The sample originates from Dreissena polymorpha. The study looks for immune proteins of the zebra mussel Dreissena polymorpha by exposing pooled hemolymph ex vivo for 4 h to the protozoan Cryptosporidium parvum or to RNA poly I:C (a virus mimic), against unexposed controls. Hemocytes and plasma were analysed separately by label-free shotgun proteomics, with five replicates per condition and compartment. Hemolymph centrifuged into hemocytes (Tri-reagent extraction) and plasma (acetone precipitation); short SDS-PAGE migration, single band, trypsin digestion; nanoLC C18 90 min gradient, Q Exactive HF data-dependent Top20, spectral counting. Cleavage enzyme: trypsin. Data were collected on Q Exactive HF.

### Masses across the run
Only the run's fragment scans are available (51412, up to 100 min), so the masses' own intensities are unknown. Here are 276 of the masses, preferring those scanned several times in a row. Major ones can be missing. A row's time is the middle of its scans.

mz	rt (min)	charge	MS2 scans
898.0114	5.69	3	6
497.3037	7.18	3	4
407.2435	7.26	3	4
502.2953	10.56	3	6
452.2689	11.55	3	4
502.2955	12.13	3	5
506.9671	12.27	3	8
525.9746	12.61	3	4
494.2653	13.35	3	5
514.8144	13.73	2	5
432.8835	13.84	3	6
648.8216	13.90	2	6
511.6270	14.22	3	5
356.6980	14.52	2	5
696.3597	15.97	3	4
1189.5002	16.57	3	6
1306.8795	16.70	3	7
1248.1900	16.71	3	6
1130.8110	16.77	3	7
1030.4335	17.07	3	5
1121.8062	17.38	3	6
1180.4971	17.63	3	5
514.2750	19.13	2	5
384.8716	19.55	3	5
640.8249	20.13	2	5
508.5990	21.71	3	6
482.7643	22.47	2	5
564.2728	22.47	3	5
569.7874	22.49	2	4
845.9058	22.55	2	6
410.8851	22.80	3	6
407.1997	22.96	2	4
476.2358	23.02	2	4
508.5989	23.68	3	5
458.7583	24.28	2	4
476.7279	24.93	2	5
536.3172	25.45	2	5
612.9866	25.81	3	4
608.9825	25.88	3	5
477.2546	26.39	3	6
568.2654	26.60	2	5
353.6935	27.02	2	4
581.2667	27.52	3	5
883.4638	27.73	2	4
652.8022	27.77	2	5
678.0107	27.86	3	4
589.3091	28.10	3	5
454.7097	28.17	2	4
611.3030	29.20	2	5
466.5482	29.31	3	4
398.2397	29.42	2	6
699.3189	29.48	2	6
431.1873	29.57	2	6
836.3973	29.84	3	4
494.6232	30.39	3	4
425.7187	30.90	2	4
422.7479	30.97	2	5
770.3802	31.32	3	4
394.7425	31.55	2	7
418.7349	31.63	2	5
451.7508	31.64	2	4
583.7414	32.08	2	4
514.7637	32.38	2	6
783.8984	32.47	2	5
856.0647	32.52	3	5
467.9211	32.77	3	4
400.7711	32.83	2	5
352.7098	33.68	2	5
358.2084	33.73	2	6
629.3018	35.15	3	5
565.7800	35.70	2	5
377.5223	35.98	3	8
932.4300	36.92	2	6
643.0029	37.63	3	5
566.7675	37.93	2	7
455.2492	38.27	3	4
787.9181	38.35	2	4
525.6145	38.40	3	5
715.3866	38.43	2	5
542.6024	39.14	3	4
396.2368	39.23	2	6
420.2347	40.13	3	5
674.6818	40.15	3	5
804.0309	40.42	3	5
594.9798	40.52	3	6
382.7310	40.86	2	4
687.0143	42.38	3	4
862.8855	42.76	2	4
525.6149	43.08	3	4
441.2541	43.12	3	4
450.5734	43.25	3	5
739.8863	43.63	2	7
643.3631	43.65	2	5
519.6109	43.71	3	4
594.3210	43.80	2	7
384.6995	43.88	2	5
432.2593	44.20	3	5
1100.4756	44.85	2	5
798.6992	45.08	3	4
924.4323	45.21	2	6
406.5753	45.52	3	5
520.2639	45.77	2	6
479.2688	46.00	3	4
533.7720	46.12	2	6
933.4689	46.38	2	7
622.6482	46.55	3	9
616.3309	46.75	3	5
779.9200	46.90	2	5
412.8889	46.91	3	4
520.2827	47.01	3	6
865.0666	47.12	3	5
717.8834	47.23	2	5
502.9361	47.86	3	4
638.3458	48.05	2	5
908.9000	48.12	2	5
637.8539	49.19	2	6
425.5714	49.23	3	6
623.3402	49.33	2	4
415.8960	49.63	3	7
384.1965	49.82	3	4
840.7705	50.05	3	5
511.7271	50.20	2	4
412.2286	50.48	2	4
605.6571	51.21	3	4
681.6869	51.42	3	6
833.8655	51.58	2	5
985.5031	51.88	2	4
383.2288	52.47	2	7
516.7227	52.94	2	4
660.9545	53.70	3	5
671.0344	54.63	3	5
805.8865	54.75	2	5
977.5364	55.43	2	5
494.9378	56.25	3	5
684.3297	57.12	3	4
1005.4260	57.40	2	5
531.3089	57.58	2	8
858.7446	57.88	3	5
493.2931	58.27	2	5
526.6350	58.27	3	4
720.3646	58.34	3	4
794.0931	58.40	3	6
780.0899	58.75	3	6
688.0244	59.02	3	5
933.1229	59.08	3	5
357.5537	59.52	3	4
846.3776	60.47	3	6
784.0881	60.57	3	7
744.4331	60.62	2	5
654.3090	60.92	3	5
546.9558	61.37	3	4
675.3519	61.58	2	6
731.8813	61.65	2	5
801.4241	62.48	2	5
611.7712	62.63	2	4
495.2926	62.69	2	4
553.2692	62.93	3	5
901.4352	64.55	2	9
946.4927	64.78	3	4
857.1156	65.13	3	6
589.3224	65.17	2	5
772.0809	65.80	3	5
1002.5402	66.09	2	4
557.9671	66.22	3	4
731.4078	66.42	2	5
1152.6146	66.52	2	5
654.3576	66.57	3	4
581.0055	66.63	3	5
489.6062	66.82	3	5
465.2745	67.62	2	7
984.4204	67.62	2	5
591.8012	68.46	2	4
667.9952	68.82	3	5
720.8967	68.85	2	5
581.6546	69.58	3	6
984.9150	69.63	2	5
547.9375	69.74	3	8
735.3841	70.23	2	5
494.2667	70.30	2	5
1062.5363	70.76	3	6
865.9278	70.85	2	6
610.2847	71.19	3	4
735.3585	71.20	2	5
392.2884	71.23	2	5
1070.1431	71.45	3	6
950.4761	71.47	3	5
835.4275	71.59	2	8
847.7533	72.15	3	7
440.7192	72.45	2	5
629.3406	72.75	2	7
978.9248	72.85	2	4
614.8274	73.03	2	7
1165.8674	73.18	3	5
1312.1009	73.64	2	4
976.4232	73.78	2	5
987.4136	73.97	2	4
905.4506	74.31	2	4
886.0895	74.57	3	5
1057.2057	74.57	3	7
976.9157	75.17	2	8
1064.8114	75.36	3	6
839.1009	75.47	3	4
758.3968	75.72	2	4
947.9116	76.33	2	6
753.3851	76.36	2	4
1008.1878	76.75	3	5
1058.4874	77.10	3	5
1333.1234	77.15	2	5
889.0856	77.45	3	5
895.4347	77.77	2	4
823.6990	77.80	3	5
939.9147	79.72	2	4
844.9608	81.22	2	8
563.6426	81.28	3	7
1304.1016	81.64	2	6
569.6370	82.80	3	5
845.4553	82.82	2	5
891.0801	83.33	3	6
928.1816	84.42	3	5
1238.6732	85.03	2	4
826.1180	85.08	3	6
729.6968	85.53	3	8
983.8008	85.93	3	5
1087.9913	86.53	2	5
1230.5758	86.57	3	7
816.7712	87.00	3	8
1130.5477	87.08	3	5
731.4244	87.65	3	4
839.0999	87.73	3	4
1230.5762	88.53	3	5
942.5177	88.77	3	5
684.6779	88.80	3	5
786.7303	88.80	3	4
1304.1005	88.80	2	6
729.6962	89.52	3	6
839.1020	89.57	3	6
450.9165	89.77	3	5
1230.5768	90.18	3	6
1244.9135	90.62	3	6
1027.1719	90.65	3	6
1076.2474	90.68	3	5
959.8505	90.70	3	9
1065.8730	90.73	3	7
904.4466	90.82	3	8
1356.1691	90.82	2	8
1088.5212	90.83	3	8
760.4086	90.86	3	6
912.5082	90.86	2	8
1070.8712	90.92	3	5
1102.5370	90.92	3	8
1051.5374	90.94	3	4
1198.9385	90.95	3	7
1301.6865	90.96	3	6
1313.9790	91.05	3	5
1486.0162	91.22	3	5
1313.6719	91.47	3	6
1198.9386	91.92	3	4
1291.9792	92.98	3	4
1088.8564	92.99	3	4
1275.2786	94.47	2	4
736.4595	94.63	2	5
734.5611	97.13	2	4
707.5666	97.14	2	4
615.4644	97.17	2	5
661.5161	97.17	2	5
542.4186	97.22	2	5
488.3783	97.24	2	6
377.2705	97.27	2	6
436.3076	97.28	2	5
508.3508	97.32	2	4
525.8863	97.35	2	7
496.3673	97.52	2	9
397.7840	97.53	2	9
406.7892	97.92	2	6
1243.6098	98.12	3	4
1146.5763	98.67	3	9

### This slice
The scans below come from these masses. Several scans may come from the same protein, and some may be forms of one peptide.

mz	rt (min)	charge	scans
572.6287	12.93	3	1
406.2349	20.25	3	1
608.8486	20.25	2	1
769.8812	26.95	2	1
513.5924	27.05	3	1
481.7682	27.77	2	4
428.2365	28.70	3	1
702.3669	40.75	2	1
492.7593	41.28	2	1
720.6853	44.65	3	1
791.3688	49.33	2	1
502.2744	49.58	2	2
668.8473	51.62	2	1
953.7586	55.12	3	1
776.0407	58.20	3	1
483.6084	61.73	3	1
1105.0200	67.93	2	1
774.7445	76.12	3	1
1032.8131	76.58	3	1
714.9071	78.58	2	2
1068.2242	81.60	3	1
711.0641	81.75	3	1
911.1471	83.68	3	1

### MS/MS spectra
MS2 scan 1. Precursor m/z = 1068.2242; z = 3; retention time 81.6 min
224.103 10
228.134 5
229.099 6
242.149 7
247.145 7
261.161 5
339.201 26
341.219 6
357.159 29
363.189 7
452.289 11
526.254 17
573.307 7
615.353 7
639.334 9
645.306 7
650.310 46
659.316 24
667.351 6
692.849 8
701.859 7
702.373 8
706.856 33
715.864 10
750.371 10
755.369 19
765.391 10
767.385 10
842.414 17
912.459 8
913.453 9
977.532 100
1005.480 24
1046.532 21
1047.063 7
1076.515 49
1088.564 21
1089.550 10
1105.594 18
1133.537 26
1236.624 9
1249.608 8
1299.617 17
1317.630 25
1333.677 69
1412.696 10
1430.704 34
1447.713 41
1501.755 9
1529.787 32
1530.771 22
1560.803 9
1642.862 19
Interpretation: YGGNLIHSYAGPSLVIINPMQPLQIYSEK (very high)
Fragment matches:
363.189: y3
526.254: y4
639.334: y5
767.385: y6
977.532: y8
1105.594: y9
1236.624: y10
1333.677: y11
667.351: y11²⁺
1447.713: y12
1560.803: y13
755.369: b7
842.414: b8
1005.480: b9
1076.515: b10
1133.537: b11
1317.630: b13
659.316: b13²⁺
1430.704: b14
715.864: b14²⁺
1529.787: b15
765.391: b15²⁺
1642.862: b16
750.371: y6-NH3
1088.564: y9-NH3
1299.617: b13-H2O
650.310: b13-H2O²⁺
1412.696: b14-H2O
706.856: b14-H2O²⁺
228.134: NL internal
229.099: PM internal
242.149: LQ internal
339.201: QPL internal
341.219: NLI internal
357.159: PMQ internal
452.289: PLQI internal
615.353: PLQIY internal

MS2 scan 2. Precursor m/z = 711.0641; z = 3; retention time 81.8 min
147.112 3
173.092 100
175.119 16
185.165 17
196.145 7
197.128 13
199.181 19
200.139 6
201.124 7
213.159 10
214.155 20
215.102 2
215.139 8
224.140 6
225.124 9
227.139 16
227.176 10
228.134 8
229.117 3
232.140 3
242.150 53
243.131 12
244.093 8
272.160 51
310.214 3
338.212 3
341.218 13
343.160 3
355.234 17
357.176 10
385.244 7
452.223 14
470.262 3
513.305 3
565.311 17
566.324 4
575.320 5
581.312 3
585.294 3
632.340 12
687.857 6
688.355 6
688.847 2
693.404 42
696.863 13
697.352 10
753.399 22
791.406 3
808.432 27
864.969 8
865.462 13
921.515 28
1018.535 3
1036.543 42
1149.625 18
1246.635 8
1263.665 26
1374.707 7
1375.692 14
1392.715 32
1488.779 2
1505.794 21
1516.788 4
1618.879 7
Interpretation: TAVLQIIENLDIDKLNYR (very high)
Fragment matches:
175.119: y1
452.223: y3
565.311: y4
693.404: y5
808.432: y6
921.515: y7
1036.543: y8
1149.625: y9
575.320: y9²⁺
1263.665: y10
632.340: y10²⁺
1392.715: y11
696.863: y11²⁺
1505.794: y12
753.399: y12²⁺
1618.879: y13
173.092: b2
272.160: b3
385.244: b4
513.305: b5
791.406: y6-NH3
1018.535: y8-H2O
1246.635: y10-NH3
1374.707: y11-H2O
1375.692: y11-NH3
687.857: y11-H2O²⁺
1488.779: y12-NH3
864.969: y14-H2O²⁺
865.462: y14-NH3²⁺
185.165: VL-CO internal
199.181: II-CO internal
200.139: NL-CO internal
201.124: LD-CO internal
213.159: VL internal
214.155: LQ-CO internal
227.176: II internal
228.134: NL internal
229.117: LD internal
242.150: LQ internal
244.093: EN internal
341.218: VLQ internal
343.160: NLD internal
355.234: LQI internal
357.176: IEN internal
470.262: IIEN internal
688.355: y11-H2O²⁺ M+1

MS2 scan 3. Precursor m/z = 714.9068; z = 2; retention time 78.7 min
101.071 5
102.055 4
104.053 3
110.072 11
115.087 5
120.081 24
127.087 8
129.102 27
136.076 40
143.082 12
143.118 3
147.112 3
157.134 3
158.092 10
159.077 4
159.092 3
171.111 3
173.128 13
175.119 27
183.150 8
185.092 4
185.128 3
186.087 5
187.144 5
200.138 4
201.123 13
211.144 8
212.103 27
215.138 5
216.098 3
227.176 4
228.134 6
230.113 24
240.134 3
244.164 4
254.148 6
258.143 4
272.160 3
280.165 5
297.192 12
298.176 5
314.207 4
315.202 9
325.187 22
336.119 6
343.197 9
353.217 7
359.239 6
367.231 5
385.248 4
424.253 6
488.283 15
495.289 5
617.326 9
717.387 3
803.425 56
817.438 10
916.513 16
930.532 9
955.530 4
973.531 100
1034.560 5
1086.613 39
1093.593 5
Interpretation: AASLLGISVEELAR (very high)
Fragment matches:
175.119: y1
359.239: y3
488.283: y4
617.326: y5
803.425: y7
916.513: y8
973.531: y9
1086.613: y10
143.082: b2
230.113: b3
343.197: b4
158.092: y1-NH3
212.103: b3-H2O
325.187: b4-H2O
495.289: b6-H2O
115.087: a2
315.202: a4
143.118: LG-CO internal
157.134: LA-CO internal
159.077: AS internal
171.111: LG internal
173.128: SL-CO internal
185.128: LA internal
201.123: SL internal
227.176: LL internal
240.134: GIS-H2O internal
254.148: ASL-H2O internal
258.143: GIS internal
272.160: ASL internal
314.207: SLL internal
102.055: immonium E

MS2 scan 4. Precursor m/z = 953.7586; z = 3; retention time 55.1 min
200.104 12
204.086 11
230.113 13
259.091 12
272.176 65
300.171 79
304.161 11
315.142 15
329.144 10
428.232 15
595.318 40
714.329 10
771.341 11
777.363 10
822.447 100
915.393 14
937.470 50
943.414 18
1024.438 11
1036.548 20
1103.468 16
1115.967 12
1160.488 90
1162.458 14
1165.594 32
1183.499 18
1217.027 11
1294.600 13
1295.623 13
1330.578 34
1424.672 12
Interpretation: LWQAETQDGEM[+15.9949]EEEEVDGGIYKER as its M+2 isotope (high)
Fragment matches:
304.161: y2
595.318: y4
822.447: y7
937.470: y8
1036.548: y9
1165.594: y10
943.414: y16²⁺
915.393: y23³⁺
300.171: b2
428.232: b3
272.176: a2
200.104: QA internal
230.113: TQ internal
259.091: EE internal
329.144: QAE internal

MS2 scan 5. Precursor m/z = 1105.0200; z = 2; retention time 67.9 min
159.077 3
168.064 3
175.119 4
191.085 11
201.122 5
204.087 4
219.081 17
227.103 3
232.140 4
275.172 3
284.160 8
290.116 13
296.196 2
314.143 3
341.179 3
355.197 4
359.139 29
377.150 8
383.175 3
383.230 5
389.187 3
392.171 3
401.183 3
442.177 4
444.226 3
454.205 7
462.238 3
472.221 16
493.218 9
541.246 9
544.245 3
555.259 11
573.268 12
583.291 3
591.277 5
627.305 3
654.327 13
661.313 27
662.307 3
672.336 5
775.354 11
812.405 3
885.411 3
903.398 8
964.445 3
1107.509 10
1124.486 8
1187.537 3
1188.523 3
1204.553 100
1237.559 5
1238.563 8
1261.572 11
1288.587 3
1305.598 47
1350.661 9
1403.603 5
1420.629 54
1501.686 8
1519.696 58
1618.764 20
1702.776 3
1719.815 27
Interpretation: SMASITVVDTPGFQNPATC[+57.0215]GR (very high)
Fragment matches:
175.119: y1
232.140: y2
392.171: y3
493.218: y4
661.313: y6
775.354: y7
903.398: y8
1107.509: y10
1204.553: y11
1305.598: y12
1420.629: y13
1519.696: y14
1618.764: y15
1719.815: y16
219.081: b2
290.116: b3
377.150: b4
591.277: b6
885.411: y8-H2O
1187.537: y11-NH3
1288.587: y12-NH3
1403.603: y13-NH3
1501.686: y14-H2O
1702.776: y16-NH3
359.139: b4-H2O
472.221: b5-H2O
573.268: b6-H2O
672.336: b7-H2O
191.085: a2
159.077: AS internal
201.122: SI internal

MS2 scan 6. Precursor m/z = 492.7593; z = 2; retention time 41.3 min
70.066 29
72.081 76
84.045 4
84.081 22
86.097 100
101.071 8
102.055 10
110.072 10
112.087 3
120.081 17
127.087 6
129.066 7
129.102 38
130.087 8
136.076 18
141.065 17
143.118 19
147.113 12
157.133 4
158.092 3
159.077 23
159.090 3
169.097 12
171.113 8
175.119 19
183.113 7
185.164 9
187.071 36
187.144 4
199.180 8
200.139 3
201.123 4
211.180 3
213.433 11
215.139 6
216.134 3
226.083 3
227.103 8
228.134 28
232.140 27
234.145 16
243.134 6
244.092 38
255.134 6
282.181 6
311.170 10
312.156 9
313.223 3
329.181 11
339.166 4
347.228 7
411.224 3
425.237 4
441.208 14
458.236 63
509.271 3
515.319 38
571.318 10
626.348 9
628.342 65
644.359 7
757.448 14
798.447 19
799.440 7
Interpretation: GEGLGLPEGR (very high)
Fragment matches:
175.119: y1
232.140: y2
458.236: y4
571.318: y5
628.342: y6
798.447: y8
187.071: b2
244.092: b3
158.092: y1-NH3
441.208: y4-NH3
226.083: b3-H2O
339.166: b4-H2O
509.271: b6-H2O
159.077: a2
143.118: GL-CO internal
171.113: GL internal
227.103: PE internal
228.134: GLG internal
70.066: immonium P
84.045: immonium E-H2O
86.097: immonium L/I
102.055: immonium E
112.087: immonium R-NH3

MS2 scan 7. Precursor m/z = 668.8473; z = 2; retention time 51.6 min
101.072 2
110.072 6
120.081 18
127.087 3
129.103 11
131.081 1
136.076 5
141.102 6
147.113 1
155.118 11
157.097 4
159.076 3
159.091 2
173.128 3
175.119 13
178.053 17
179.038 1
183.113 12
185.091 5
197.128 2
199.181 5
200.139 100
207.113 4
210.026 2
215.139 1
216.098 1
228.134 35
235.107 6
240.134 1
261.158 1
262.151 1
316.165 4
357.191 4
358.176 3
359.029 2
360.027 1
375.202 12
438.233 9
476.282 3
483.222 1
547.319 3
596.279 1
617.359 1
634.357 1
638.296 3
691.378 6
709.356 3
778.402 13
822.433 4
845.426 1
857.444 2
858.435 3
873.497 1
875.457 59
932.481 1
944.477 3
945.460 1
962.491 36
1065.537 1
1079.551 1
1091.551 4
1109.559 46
Interpretation: NIFSPSGSATLSR (very high)
Fragment matches:
175.119: y1
262.151: y2
476.282: y4
547.319: y5
634.357: y6
691.378: y7
778.402: y8
875.457: y9
438.233: y9²⁺
962.491: y10
1109.559: y11
228.134: b2
375.202: b3
857.444: y9-H2O
858.435: y9-NH3
944.477: y10-H2O
945.460: y10-NH3
1091.551: y11-H2O
357.191: b3-H2O
358.176: b3-NH3
200.139: a2
131.081: SA-CO internal
157.097: SP-CO internal
159.076: SA internal
185.091: SP internal
197.128: TL-H2O internal
207.113: FS-CO internal
215.139: TL internal
216.098: GSA internal
235.107: FS internal
261.158: IF internal
120.081: immonium F

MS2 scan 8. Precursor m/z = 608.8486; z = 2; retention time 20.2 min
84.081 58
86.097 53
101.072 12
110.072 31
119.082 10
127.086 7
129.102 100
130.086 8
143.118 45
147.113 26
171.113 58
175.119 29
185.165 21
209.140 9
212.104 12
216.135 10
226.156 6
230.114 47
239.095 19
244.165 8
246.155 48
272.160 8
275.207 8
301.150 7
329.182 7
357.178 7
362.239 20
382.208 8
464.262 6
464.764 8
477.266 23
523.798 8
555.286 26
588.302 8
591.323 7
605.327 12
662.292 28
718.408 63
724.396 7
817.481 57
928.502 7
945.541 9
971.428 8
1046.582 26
Interpretation: VATQVLQDSKK (very high)
Fragment matches:
147.113: y1
275.207: y2
362.239: y3
477.266: y4
605.327: y5
718.408: y6
817.481: y7
945.541: y8
1046.582: y9
523.798: y9²⁺
171.113: b2
272.160: b3
129.102: y1-H2O
130.086: y1-NH3
588.302: y5-NH3
928.502: y8-NH3
464.262: y8-H2O²⁺
464.764: y8-NH3²⁺
382.208: b4-H2O
143.118: a2
244.165: a3
212.104: TQ-H2O internal
216.135: SK internal
230.114: TQ internal
301.150: ATQ internal
329.182: TQV internal
357.178: LQD internal
84.081: immonium K-NH3
86.097: immonium L/I
101.072: immonium Q

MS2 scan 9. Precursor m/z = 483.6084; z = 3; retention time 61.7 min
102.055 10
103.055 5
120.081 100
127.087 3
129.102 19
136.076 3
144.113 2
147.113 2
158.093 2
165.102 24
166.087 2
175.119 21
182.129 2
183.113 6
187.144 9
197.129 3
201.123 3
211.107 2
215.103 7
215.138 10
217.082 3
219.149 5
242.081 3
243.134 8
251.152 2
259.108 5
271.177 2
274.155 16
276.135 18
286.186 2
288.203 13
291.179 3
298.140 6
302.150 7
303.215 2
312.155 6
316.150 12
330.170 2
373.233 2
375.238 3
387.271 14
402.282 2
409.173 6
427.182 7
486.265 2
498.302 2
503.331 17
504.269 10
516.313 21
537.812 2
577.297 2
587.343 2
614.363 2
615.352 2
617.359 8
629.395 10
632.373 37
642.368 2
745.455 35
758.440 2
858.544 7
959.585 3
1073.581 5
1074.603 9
Interpretation: FQVDTIIETVRK (very high)
Fragment matches:
147.113: y1
303.215: y2
402.282: y3
503.331: y4
632.373: y5
745.455: y6
373.233: y6²⁺
858.544: y7
959.585: y8
1074.603: y9
537.812: y9²⁺
587.343: y10²⁺
276.135: b2
129.102: y1-H2O
286.186: y2-NH3
614.363: y5-H2O
615.352: y5-NH3
642.368: y11-H2O²⁺
259.108: b2-NH3
183.113: TV-H2O internal
187.144: TI-CO internal
197.129: TI-H2O internal
201.123: TV internal
215.103: VD internal
215.138: TI internal
217.082: DT internal
243.134: IE internal
298.140: VDT-H2O internal
316.150: VDT internal
486.265: ETVR internal
102.055: immonium E
120.081: immonium F

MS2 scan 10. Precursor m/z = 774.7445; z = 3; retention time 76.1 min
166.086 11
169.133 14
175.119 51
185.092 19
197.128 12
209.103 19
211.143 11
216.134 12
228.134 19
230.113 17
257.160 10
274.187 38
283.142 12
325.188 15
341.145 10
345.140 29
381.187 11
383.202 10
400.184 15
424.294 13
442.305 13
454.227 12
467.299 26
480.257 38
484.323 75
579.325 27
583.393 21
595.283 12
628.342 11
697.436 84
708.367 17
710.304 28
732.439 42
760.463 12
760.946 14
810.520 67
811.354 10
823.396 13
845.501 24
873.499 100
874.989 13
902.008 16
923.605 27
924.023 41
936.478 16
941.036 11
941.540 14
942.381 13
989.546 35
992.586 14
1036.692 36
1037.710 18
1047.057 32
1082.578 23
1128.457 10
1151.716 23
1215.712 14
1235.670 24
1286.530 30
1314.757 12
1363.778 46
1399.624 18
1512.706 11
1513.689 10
Interpretation: SAADMTPERPDDILINVPLVR (very high)
Fragment matches:
175.119: y1
274.187: y2
484.323: y4
583.393: y5
697.436: y6
810.520: y7
923.605: y8
1036.692: y9
1151.716: y10
873.499: y15²⁺
924.023: y16²⁺
989.546: y17²⁺
1047.057: y18²⁺
1082.578: y19²⁺
230.113: b3
345.140: b4
1286.530: b12
1399.624: b13
1512.706: b14
257.160: y2-NH3
467.299: y4-NH3
169.133: VP-CO internal
197.128: VP internal
211.143: PL internal
228.134: IN internal
383.202: PER internal
480.257: PERP internal
595.283: PERPD internal

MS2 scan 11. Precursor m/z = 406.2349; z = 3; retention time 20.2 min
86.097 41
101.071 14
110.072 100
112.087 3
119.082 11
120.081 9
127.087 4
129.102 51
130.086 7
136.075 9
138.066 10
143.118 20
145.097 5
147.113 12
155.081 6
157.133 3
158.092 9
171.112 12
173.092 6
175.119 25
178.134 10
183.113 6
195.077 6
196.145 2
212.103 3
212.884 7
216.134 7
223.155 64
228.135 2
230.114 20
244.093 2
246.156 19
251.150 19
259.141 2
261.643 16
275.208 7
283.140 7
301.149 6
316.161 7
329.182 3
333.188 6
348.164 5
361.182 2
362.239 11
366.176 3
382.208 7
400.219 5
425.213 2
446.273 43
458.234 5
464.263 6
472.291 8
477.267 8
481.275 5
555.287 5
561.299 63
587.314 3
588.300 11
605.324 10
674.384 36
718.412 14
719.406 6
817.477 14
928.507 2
The same neutral mass as scan 8, at another charge and at about the same time. Shared peaks include scan 8's b2, y1, y2, y3, y4, y5, y6 and y7.
Interpretation: VATQVLQDSKK (very high)
Fragment matches:
147.113: y1
275.208: y2
362.239: y3
477.267: y4
605.324: y5
718.412: y6
817.477: y7
171.112: b2
400.219: b4
129.102: y1-H2O
130.086: y1-NH3
587.314: y5-H2O
588.300: y5-NH3
928.507: y8-NH3
464.263: y8-H2O²⁺
382.208: b4-H2O
481.275: b5-H2O
143.118: a2
283.140: ATQ-H2O internal
301.149: ATQ internal
329.182: TQV internal
86.097: immonium L/I
101.071: immonium Q

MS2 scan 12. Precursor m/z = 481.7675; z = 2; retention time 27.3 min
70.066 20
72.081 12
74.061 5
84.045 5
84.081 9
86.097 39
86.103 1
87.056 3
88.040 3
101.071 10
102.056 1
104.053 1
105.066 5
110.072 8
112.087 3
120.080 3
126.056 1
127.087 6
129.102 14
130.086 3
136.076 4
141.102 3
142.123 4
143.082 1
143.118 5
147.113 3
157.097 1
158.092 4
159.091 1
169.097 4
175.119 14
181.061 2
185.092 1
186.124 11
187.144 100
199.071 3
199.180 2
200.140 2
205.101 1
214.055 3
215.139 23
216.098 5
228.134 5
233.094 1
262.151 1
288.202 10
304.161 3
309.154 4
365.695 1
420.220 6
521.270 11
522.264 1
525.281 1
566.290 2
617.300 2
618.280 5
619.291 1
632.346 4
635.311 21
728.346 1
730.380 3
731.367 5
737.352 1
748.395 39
Interpretation: TILNTSASR (very high)
Fragment matches:
175.119: y1
262.151: y2
420.220: y4
521.270: y5
635.311: y6
748.395: y7
215.139: b2
158.092: y1-NH3
617.300: y6-H2O
618.280: y6-NH3
309.154: y6-H2O²⁺
730.380: y7-H2O
731.367: y7-NH3
365.695: y7-H2O²⁺
74.061: a1
187.144: a2
200.140: LN-CO internal
216.098: NT internal
228.134: LN internal
86.097: immonium L/I
87.056: immonium N
112.087: immonium R-NH3

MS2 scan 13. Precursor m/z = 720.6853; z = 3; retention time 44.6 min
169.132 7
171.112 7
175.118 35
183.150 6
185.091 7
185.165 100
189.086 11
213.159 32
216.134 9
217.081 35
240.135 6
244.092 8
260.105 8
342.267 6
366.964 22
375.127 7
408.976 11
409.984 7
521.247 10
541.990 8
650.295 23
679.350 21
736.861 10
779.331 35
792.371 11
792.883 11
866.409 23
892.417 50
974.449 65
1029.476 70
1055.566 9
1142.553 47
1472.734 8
Interpretation: LVSEMQDSKLHLEEQMSR (very high)
Fragment matches:
175.118: y1
521.247: y4
650.295: y5
779.331: y6
892.417: y7
1029.476: y8
1142.553: y9
679.350: y11²⁺
1472.734: y12
736.861: y12²⁺
866.409: y14²⁺
974.449: y16²⁺
213.159: b2
792.371: y13-NH3²⁺
185.165: a2
189.086: SE-CO internal
216.134: SK internal
217.081: SE internal
244.092: QD internal
260.105: MQ internal

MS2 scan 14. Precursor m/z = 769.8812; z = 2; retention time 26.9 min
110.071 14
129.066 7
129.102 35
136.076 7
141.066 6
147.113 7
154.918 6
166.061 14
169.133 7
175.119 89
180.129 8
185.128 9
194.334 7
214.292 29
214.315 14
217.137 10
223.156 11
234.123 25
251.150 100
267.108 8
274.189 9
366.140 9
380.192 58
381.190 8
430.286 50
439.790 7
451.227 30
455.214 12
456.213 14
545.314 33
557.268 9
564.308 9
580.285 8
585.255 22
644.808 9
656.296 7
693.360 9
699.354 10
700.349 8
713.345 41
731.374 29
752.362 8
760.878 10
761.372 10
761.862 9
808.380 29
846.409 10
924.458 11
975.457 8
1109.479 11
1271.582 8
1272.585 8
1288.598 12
Interpretation: LHEALEDADDVRR (very high)
Fragment matches:
175.119: y1
430.286: y3
545.314: y4
731.374: y6
846.409: y7
975.457: y8
580.285: y10²⁺
1288.598: y11
644.808: y11²⁺
713.345: y12²⁺
251.150: b2
380.192: b3
451.227: b4
564.308: b5
693.360: b6
808.380: b7
1109.479: b10
1271.582: y11-NH3
223.156: a2
760.878: prec-H2O²⁺
761.372: prec-NH3²⁺
185.128: AL internal
267.108: HE internal
110.071: immonium H
1272.585: y11-NH3 M+1

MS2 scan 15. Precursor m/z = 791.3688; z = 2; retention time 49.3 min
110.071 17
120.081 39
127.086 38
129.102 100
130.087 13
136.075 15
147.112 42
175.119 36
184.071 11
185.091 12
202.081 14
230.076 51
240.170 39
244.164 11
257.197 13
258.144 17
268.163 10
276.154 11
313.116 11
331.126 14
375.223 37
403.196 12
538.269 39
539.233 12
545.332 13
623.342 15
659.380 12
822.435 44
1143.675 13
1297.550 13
Interpretation: NDTTDNVYNAVVEK (high)
Fragment matches:
147.112: y1
276.154: y2
375.223: y3
545.332: y5
659.380: y6
822.435: y7
230.076: b2
331.126: b3
129.102: y1-H2O
130.087: y1-NH3
258.144: y2-H2O
313.116: b3-H2O
202.081: a2
136.075: immonium Y

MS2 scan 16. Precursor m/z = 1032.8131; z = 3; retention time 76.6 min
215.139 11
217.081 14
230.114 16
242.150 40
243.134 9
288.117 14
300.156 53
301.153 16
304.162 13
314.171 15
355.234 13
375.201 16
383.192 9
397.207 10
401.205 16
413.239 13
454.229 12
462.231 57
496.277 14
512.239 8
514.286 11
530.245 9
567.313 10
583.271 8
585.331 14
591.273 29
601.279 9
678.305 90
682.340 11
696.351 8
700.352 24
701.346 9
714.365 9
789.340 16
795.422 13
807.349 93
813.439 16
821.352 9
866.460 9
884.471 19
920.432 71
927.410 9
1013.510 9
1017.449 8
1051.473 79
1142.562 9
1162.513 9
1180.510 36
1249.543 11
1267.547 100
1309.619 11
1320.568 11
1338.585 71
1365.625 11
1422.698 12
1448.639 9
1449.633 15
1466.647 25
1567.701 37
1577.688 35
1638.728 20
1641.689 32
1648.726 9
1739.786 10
Interpretation: VAELTADLAEENTTATQASEMLESESAER (very high)
Fragment matches:
304.162: y2
375.201: y3
462.231: y4
591.273: y5
678.305: y6
807.349: y7
920.432: y8
1051.473: y9
1180.510: y10
1267.547: y11
1338.585: y12
1466.647: y13
1567.701: y14
1638.728: y15
1739.786: y16
300.156: b3
413.239: b4
514.286: b5
585.331: b6
700.352: b7
813.439: b8
884.471: b9
1013.510: b10
1142.562: b11
789.340: y7-H2O
1162.513: y10-H2O
1249.543: y11-H2O
1320.568: y12-H2O
1448.639: y13-H2O
496.277: b5-H2O
567.313: b6-H2O
682.340: b7-H2O
795.422: b8-H2O
866.460: b9-H2O
215.139: LT internal
217.081: SE internal
230.114: TQ internal
243.134: EL internal
288.117: TAD internal
301.153: ATQ internal
314.171: AEL internal
401.205: LTAD internal
1449.633: y13-H2O M+1

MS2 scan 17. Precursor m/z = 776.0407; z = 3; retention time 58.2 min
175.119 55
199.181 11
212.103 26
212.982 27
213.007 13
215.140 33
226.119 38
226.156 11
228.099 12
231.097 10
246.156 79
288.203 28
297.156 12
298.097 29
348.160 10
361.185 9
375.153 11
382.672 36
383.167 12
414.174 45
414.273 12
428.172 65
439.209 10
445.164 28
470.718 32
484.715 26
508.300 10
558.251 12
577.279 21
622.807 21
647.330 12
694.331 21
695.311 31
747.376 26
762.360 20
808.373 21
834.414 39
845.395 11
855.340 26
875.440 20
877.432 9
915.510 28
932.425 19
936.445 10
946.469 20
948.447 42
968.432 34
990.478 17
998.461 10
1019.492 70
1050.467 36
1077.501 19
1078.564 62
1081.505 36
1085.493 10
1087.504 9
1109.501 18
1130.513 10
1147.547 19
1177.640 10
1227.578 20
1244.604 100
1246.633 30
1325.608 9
Interpretation: C[+57.0215]HFIHC[+57.0215]LLPQANSGLC[+57.0215]ELR as its M+1 isotope (very high)
Fragment matches:
175.119: y1
288.203: y2
577.279: y4
747.376: y6
834.414: y7
948.447: y8
1019.492: y9
1147.547: y10
1244.604: y11
622.807: y11²⁺
298.097: b2
445.164: b3
558.251: b4
695.311: b5
348.160: b5²⁺
855.340: b6
428.172: b6²⁺
968.432: b7
484.715: b7²⁺
1081.505: b8
1130.513: y10-NH3
1227.578: y11-NH3
875.440: y15-H2O²⁺
226.119: PQ internal
297.156: PQA internal

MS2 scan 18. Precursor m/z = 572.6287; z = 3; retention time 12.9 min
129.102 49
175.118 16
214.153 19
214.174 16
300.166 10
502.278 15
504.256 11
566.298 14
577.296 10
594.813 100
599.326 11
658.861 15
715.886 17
Interpretation: GNNNKGQFTRPAGAQR (high)
Fragment matches:
175.118: y1
502.278: y5
599.326: y6
300.166: y6²⁺
566.298: y10²⁺
594.813: y11²⁺
658.861: y12²⁺
715.886: y13²⁺

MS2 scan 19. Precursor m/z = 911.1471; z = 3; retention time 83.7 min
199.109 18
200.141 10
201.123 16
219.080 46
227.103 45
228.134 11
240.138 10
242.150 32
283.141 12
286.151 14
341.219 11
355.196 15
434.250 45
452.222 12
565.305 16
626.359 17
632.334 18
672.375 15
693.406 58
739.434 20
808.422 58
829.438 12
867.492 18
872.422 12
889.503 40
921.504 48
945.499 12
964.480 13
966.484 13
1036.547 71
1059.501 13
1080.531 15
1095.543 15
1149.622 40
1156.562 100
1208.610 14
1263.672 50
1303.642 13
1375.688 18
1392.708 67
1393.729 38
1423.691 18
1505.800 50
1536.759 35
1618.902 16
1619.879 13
Compared with scan 2, the neutral mass is about 600.25 Da heavier. Shared peaks include scan 2's y7, y8, y9, y10, y10²⁺, y11, y12 and y13. Shifted by that mass: scan 2's b3 to 872.422 (b8 here).
Interpretation: DMPEKTAVLQIIENLDIDKLNYR (very high)
Fragment matches:
452.222: y3
565.305: y4
693.406: y5
808.422: y6
921.504: y7
1036.547: y8
1149.622: y9
1263.672: y10
632.334: y10²⁺
1392.708: y11
1505.800: y12
1618.902: y13
872.422: b8
1375.688: y11-NH3
1095.543: b10-H2O
1208.610: b11-H2O
219.080: a2
199.109: PE-CO internal
200.141: NL-CO internal
227.103: PE internal
228.134: NL internal
242.150: LQ internal
341.219: VLQ internal
355.196: PEK internal

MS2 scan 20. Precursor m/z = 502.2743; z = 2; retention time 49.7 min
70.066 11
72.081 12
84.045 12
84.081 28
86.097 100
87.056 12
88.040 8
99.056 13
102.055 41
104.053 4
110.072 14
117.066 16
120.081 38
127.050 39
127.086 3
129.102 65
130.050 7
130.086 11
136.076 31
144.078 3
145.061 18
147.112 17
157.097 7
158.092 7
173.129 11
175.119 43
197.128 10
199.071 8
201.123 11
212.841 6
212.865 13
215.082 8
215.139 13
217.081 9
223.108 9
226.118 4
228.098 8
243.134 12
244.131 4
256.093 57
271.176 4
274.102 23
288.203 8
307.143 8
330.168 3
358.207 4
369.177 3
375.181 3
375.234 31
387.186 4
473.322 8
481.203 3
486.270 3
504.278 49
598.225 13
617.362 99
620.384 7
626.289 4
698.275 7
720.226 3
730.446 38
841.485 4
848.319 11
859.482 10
Interpretation: GSEILESIR (very high)
Fragment matches:
175.119: y1
288.203: y2
375.234: y3
504.278: y4
617.362: y5
730.446: y6
859.482: y7
145.061: b2
274.102: b3
387.186: b4
158.092: y1-NH3
271.176: y2-NH3
358.207: y3-NH3
486.270: y4-H2O
244.131: y4-NH3²⁺
841.485: y7-H2O
127.050: b2-H2O
256.093: b3-H2O
369.177: b4-H2O
117.066: a2
173.129: SI-CO internal
199.071: SE-H2O internal
201.123: SI internal
215.139: EI-CO internal
217.081: SE internal
243.134: EI internal
330.168: SEI internal
84.045: immonium E-H2O
86.097: immonium L/I
102.055: immonium E

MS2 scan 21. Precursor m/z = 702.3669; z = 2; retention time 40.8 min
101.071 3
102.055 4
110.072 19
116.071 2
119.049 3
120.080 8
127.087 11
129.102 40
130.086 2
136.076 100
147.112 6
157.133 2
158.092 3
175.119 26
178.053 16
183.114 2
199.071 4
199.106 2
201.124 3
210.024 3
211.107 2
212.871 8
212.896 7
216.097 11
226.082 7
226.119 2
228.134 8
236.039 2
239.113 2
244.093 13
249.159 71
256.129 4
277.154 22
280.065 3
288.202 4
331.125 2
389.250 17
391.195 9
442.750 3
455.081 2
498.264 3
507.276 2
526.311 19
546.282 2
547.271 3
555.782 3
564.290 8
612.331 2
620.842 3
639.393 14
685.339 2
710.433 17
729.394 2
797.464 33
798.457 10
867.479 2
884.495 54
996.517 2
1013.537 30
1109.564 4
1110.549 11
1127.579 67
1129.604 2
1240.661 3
Interpretation: YLNESSALHTLR (very high)
Fragment matches:
175.119: y1
288.202: y2
389.250: y3
526.311: y4
639.393: y5
710.433: y6
797.464: y7
884.495: y8
442.750: y8²⁺
1013.537: y9
507.276: y9²⁺
1127.579: y10
564.290: y10²⁺
1240.661: y11
620.842: y11²⁺
277.154: b2
391.195: b3
158.092: y1-NH3
996.517: y9-NH3
498.264: y9-H2O²⁺
1109.564: y10-H2O
1110.549: y10-NH3
555.782: y10-NH3²⁺
249.159: a2
216.097: NE-CO internal
226.082: NE-H2O internal
228.134: LN internal
239.113: HT internal
244.093: NE internal
331.125: NES internal
102.055: immonium E
110.072: immonium H
136.076: immonium Y

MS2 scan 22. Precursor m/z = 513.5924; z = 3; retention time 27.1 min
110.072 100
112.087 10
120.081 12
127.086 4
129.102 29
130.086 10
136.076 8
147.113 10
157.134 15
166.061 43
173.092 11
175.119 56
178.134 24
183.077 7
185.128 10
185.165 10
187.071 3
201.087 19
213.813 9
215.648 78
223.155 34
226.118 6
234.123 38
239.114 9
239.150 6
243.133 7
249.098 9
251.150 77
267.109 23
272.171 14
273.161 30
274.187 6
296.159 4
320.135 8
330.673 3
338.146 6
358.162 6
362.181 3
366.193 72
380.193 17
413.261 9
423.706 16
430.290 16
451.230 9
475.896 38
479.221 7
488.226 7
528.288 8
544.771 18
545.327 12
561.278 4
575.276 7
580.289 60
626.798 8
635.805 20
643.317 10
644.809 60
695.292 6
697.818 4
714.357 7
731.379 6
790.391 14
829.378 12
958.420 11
The same neutral mass as scan 14, at another charge and at about the same time. The peaks in common include that scan's b2, b3, b4, y1, y3, y6, y10²⁺ and y11²⁺.
Interpretation: LHEALEDADDVRR (very high)
Fragment matches:
175.119: y1
430.290: y3
215.648: y3²⁺
273.161: y4²⁺
330.673: y5²⁺
731.379: y6
366.193: y6²⁺
423.706: y7²⁺
488.226: y8²⁺
544.771: y9²⁺
580.289: y10²⁺
644.809: y11²⁺
475.896: y12³⁺
251.150: b2
380.193: b3
451.230: b4
226.118: b4²⁺
413.261: y3-NH3
528.288: y4-NH3
643.317: y5-NH3
714.357: y6-NH3
829.378: y7-NH3
958.420: y8-NH3
479.221: y8-H2O²⁺
635.805: y11-H2O²⁺
362.181: b3-H2O
223.155: a2
157.134: AL-CO internal
173.092: EA-CO internal
183.077: EA-H2O internal
185.128: AL internal
187.071: DA internal
201.087: EA internal
239.114: HE-CO internal
243.133: LE internal
249.098: HE-H2O internal
267.109: HE internal
320.135: HEA-H2O internal
338.146: HEA internal
358.162: LED internal
110.072: immonium H
112.087: immonium R-NH3

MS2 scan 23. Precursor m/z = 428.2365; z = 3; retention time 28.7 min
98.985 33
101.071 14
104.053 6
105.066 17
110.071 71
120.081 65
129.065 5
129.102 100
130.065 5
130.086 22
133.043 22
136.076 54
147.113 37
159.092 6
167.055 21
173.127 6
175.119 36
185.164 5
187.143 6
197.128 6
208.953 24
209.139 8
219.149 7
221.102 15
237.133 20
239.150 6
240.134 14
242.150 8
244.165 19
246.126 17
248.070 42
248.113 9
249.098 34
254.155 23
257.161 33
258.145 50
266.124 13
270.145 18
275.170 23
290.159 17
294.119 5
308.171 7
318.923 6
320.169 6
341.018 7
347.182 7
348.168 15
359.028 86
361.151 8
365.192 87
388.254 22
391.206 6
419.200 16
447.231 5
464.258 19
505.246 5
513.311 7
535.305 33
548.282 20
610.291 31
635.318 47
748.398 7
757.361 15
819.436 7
Interpretation: VQHVAISC[+57.0215]IQK (very high)
Fragment matches:
147.113: y1
275.170: y2
388.254: y3
548.282: y4
635.318: y5
748.398: y6
819.436: y7
365.192: b3
464.258: b4
535.305: b5
129.102: y1-H2O
130.086: y1-NH3
257.161: y2-H2O
258.145: y2-NH3
347.182: b3-H2O
348.168: b3-NH3
447.231: b4-NH3
308.171: HVA internal
361.151: ISC[+57.0215] internal
101.071: immonium Q
110.071: immonium H
133.043: immonium C(cam)

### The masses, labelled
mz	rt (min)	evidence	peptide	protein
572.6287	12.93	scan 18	GNNNKGQFTRPAGAQR	Myosin motor domain-containing protein (A0A9D4MHX9)
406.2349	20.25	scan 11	VATQVLQDSKK	Myosin motor domain-containing protein (A0A9D4MHX9)
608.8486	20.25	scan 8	VATQVLQDSKK	Myosin motor domain-containing protein (A0A9D4MHX9)
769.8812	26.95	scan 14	LHEALEDADDVRR	Myosin motor domain-containing protein (A0A9D4MHX9)
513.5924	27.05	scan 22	LHEALEDADDVRR	Myosin motor domain-containing protein (A0A9D4MHX9)
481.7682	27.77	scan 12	TILNTSASR	Myosin motor domain-containing protein (A0A9D4MHX9)
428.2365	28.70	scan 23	VQHVAISC[+57.0215]IQK	Myosin motor domain-containing protein (A0A9D4MHX9)
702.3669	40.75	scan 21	YLNESSALHTLR	Myosin motor domain-containing protein (A0A9D4MHX9)
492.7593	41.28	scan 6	GEGLGLPEGR	Myosin motor domain-containing protein (A0A9D4MHX9)
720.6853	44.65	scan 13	LVSEMQDSKLHLEEQMSR	Myosin motor domain-containing protein (A0A9D4MHX9)
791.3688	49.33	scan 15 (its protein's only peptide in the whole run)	NDTTDNVYNAVVEK	Sorting nexin-27 (A0A9D4KD14) (rests on one peptide)
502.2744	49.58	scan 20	GSEILESIR	Myosin motor domain-containing protein (A0A9D4MHX9)
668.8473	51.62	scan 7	NIFSPSGSATLSR	Myosin motor domain-containing protein (A0A9D4MHX9)
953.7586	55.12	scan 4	LWQAETQDGEM[+15.9949]EEEEVDGGIYKER as its M+2 isotope	Myosin motor domain-containing protein (A0A9D4MHX9)
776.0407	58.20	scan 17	C[+57.0215]HFIHC[+57.0215]LLPQANSGLC[+57.0215]ELR as its M+1 isotope	Myosin motor domain-containing protein (A0A9D4MHX9)
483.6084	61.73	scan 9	FQVDTIIETVRK	Myosin motor domain-containing protein (A0A9D4MHX9)
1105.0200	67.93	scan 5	SMASITVVDTPGFQNPATC[+57.0215]GR	Myosin motor domain-containing protein (A0A9D4MHX9)
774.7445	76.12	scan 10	SAADMTPERPDDILINVPLVR	Myosin motor domain-containing protein (A0A9D4MHX9)
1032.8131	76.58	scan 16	VAELTADLAEENTTATQASEMLESESAER	Myosin motor domain-containing protein (A0A9D4MHX9)
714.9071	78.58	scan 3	AASLLGISVEELAR	Myosin motor domain-containing protein (A0A9D4MHX9)
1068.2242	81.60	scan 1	YGGNLIHSYAGPSLVIINPMQPLQIYSEK	Myosin motor domain-containing protein (A0A9D4MHX9)
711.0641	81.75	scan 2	TAVLQIIENLDIDKLNYR	Myosin motor domain-containing protein (A0A9D4MHX9)
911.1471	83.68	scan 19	DMPEKTAVLQIIENLDIDKLNYR	Myosin motor domain-containing protein (A0A9D4MHX9)

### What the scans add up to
- Scans 1, 2, 3, 4, 5, 6, 7, 8, 9, 10, 11, 12, 13, 14, 16, 17, 18, 19, 20, 21, 22 and 23: 20 peptides of Myosin motor domain-containing protein (DPMN_000729, A0A9D4MHX9). These scans cover residues 685-694, 732-743, 746-774, 863-871, 995-1037, 1089-1109, 1267-1277, 1336-1347, 1350-1389, 1394-1402, 1434-1456, 1505-1515, 1583-1611, 1644-1667, 1704-1716 and 1728-1745 of its 2023 residues.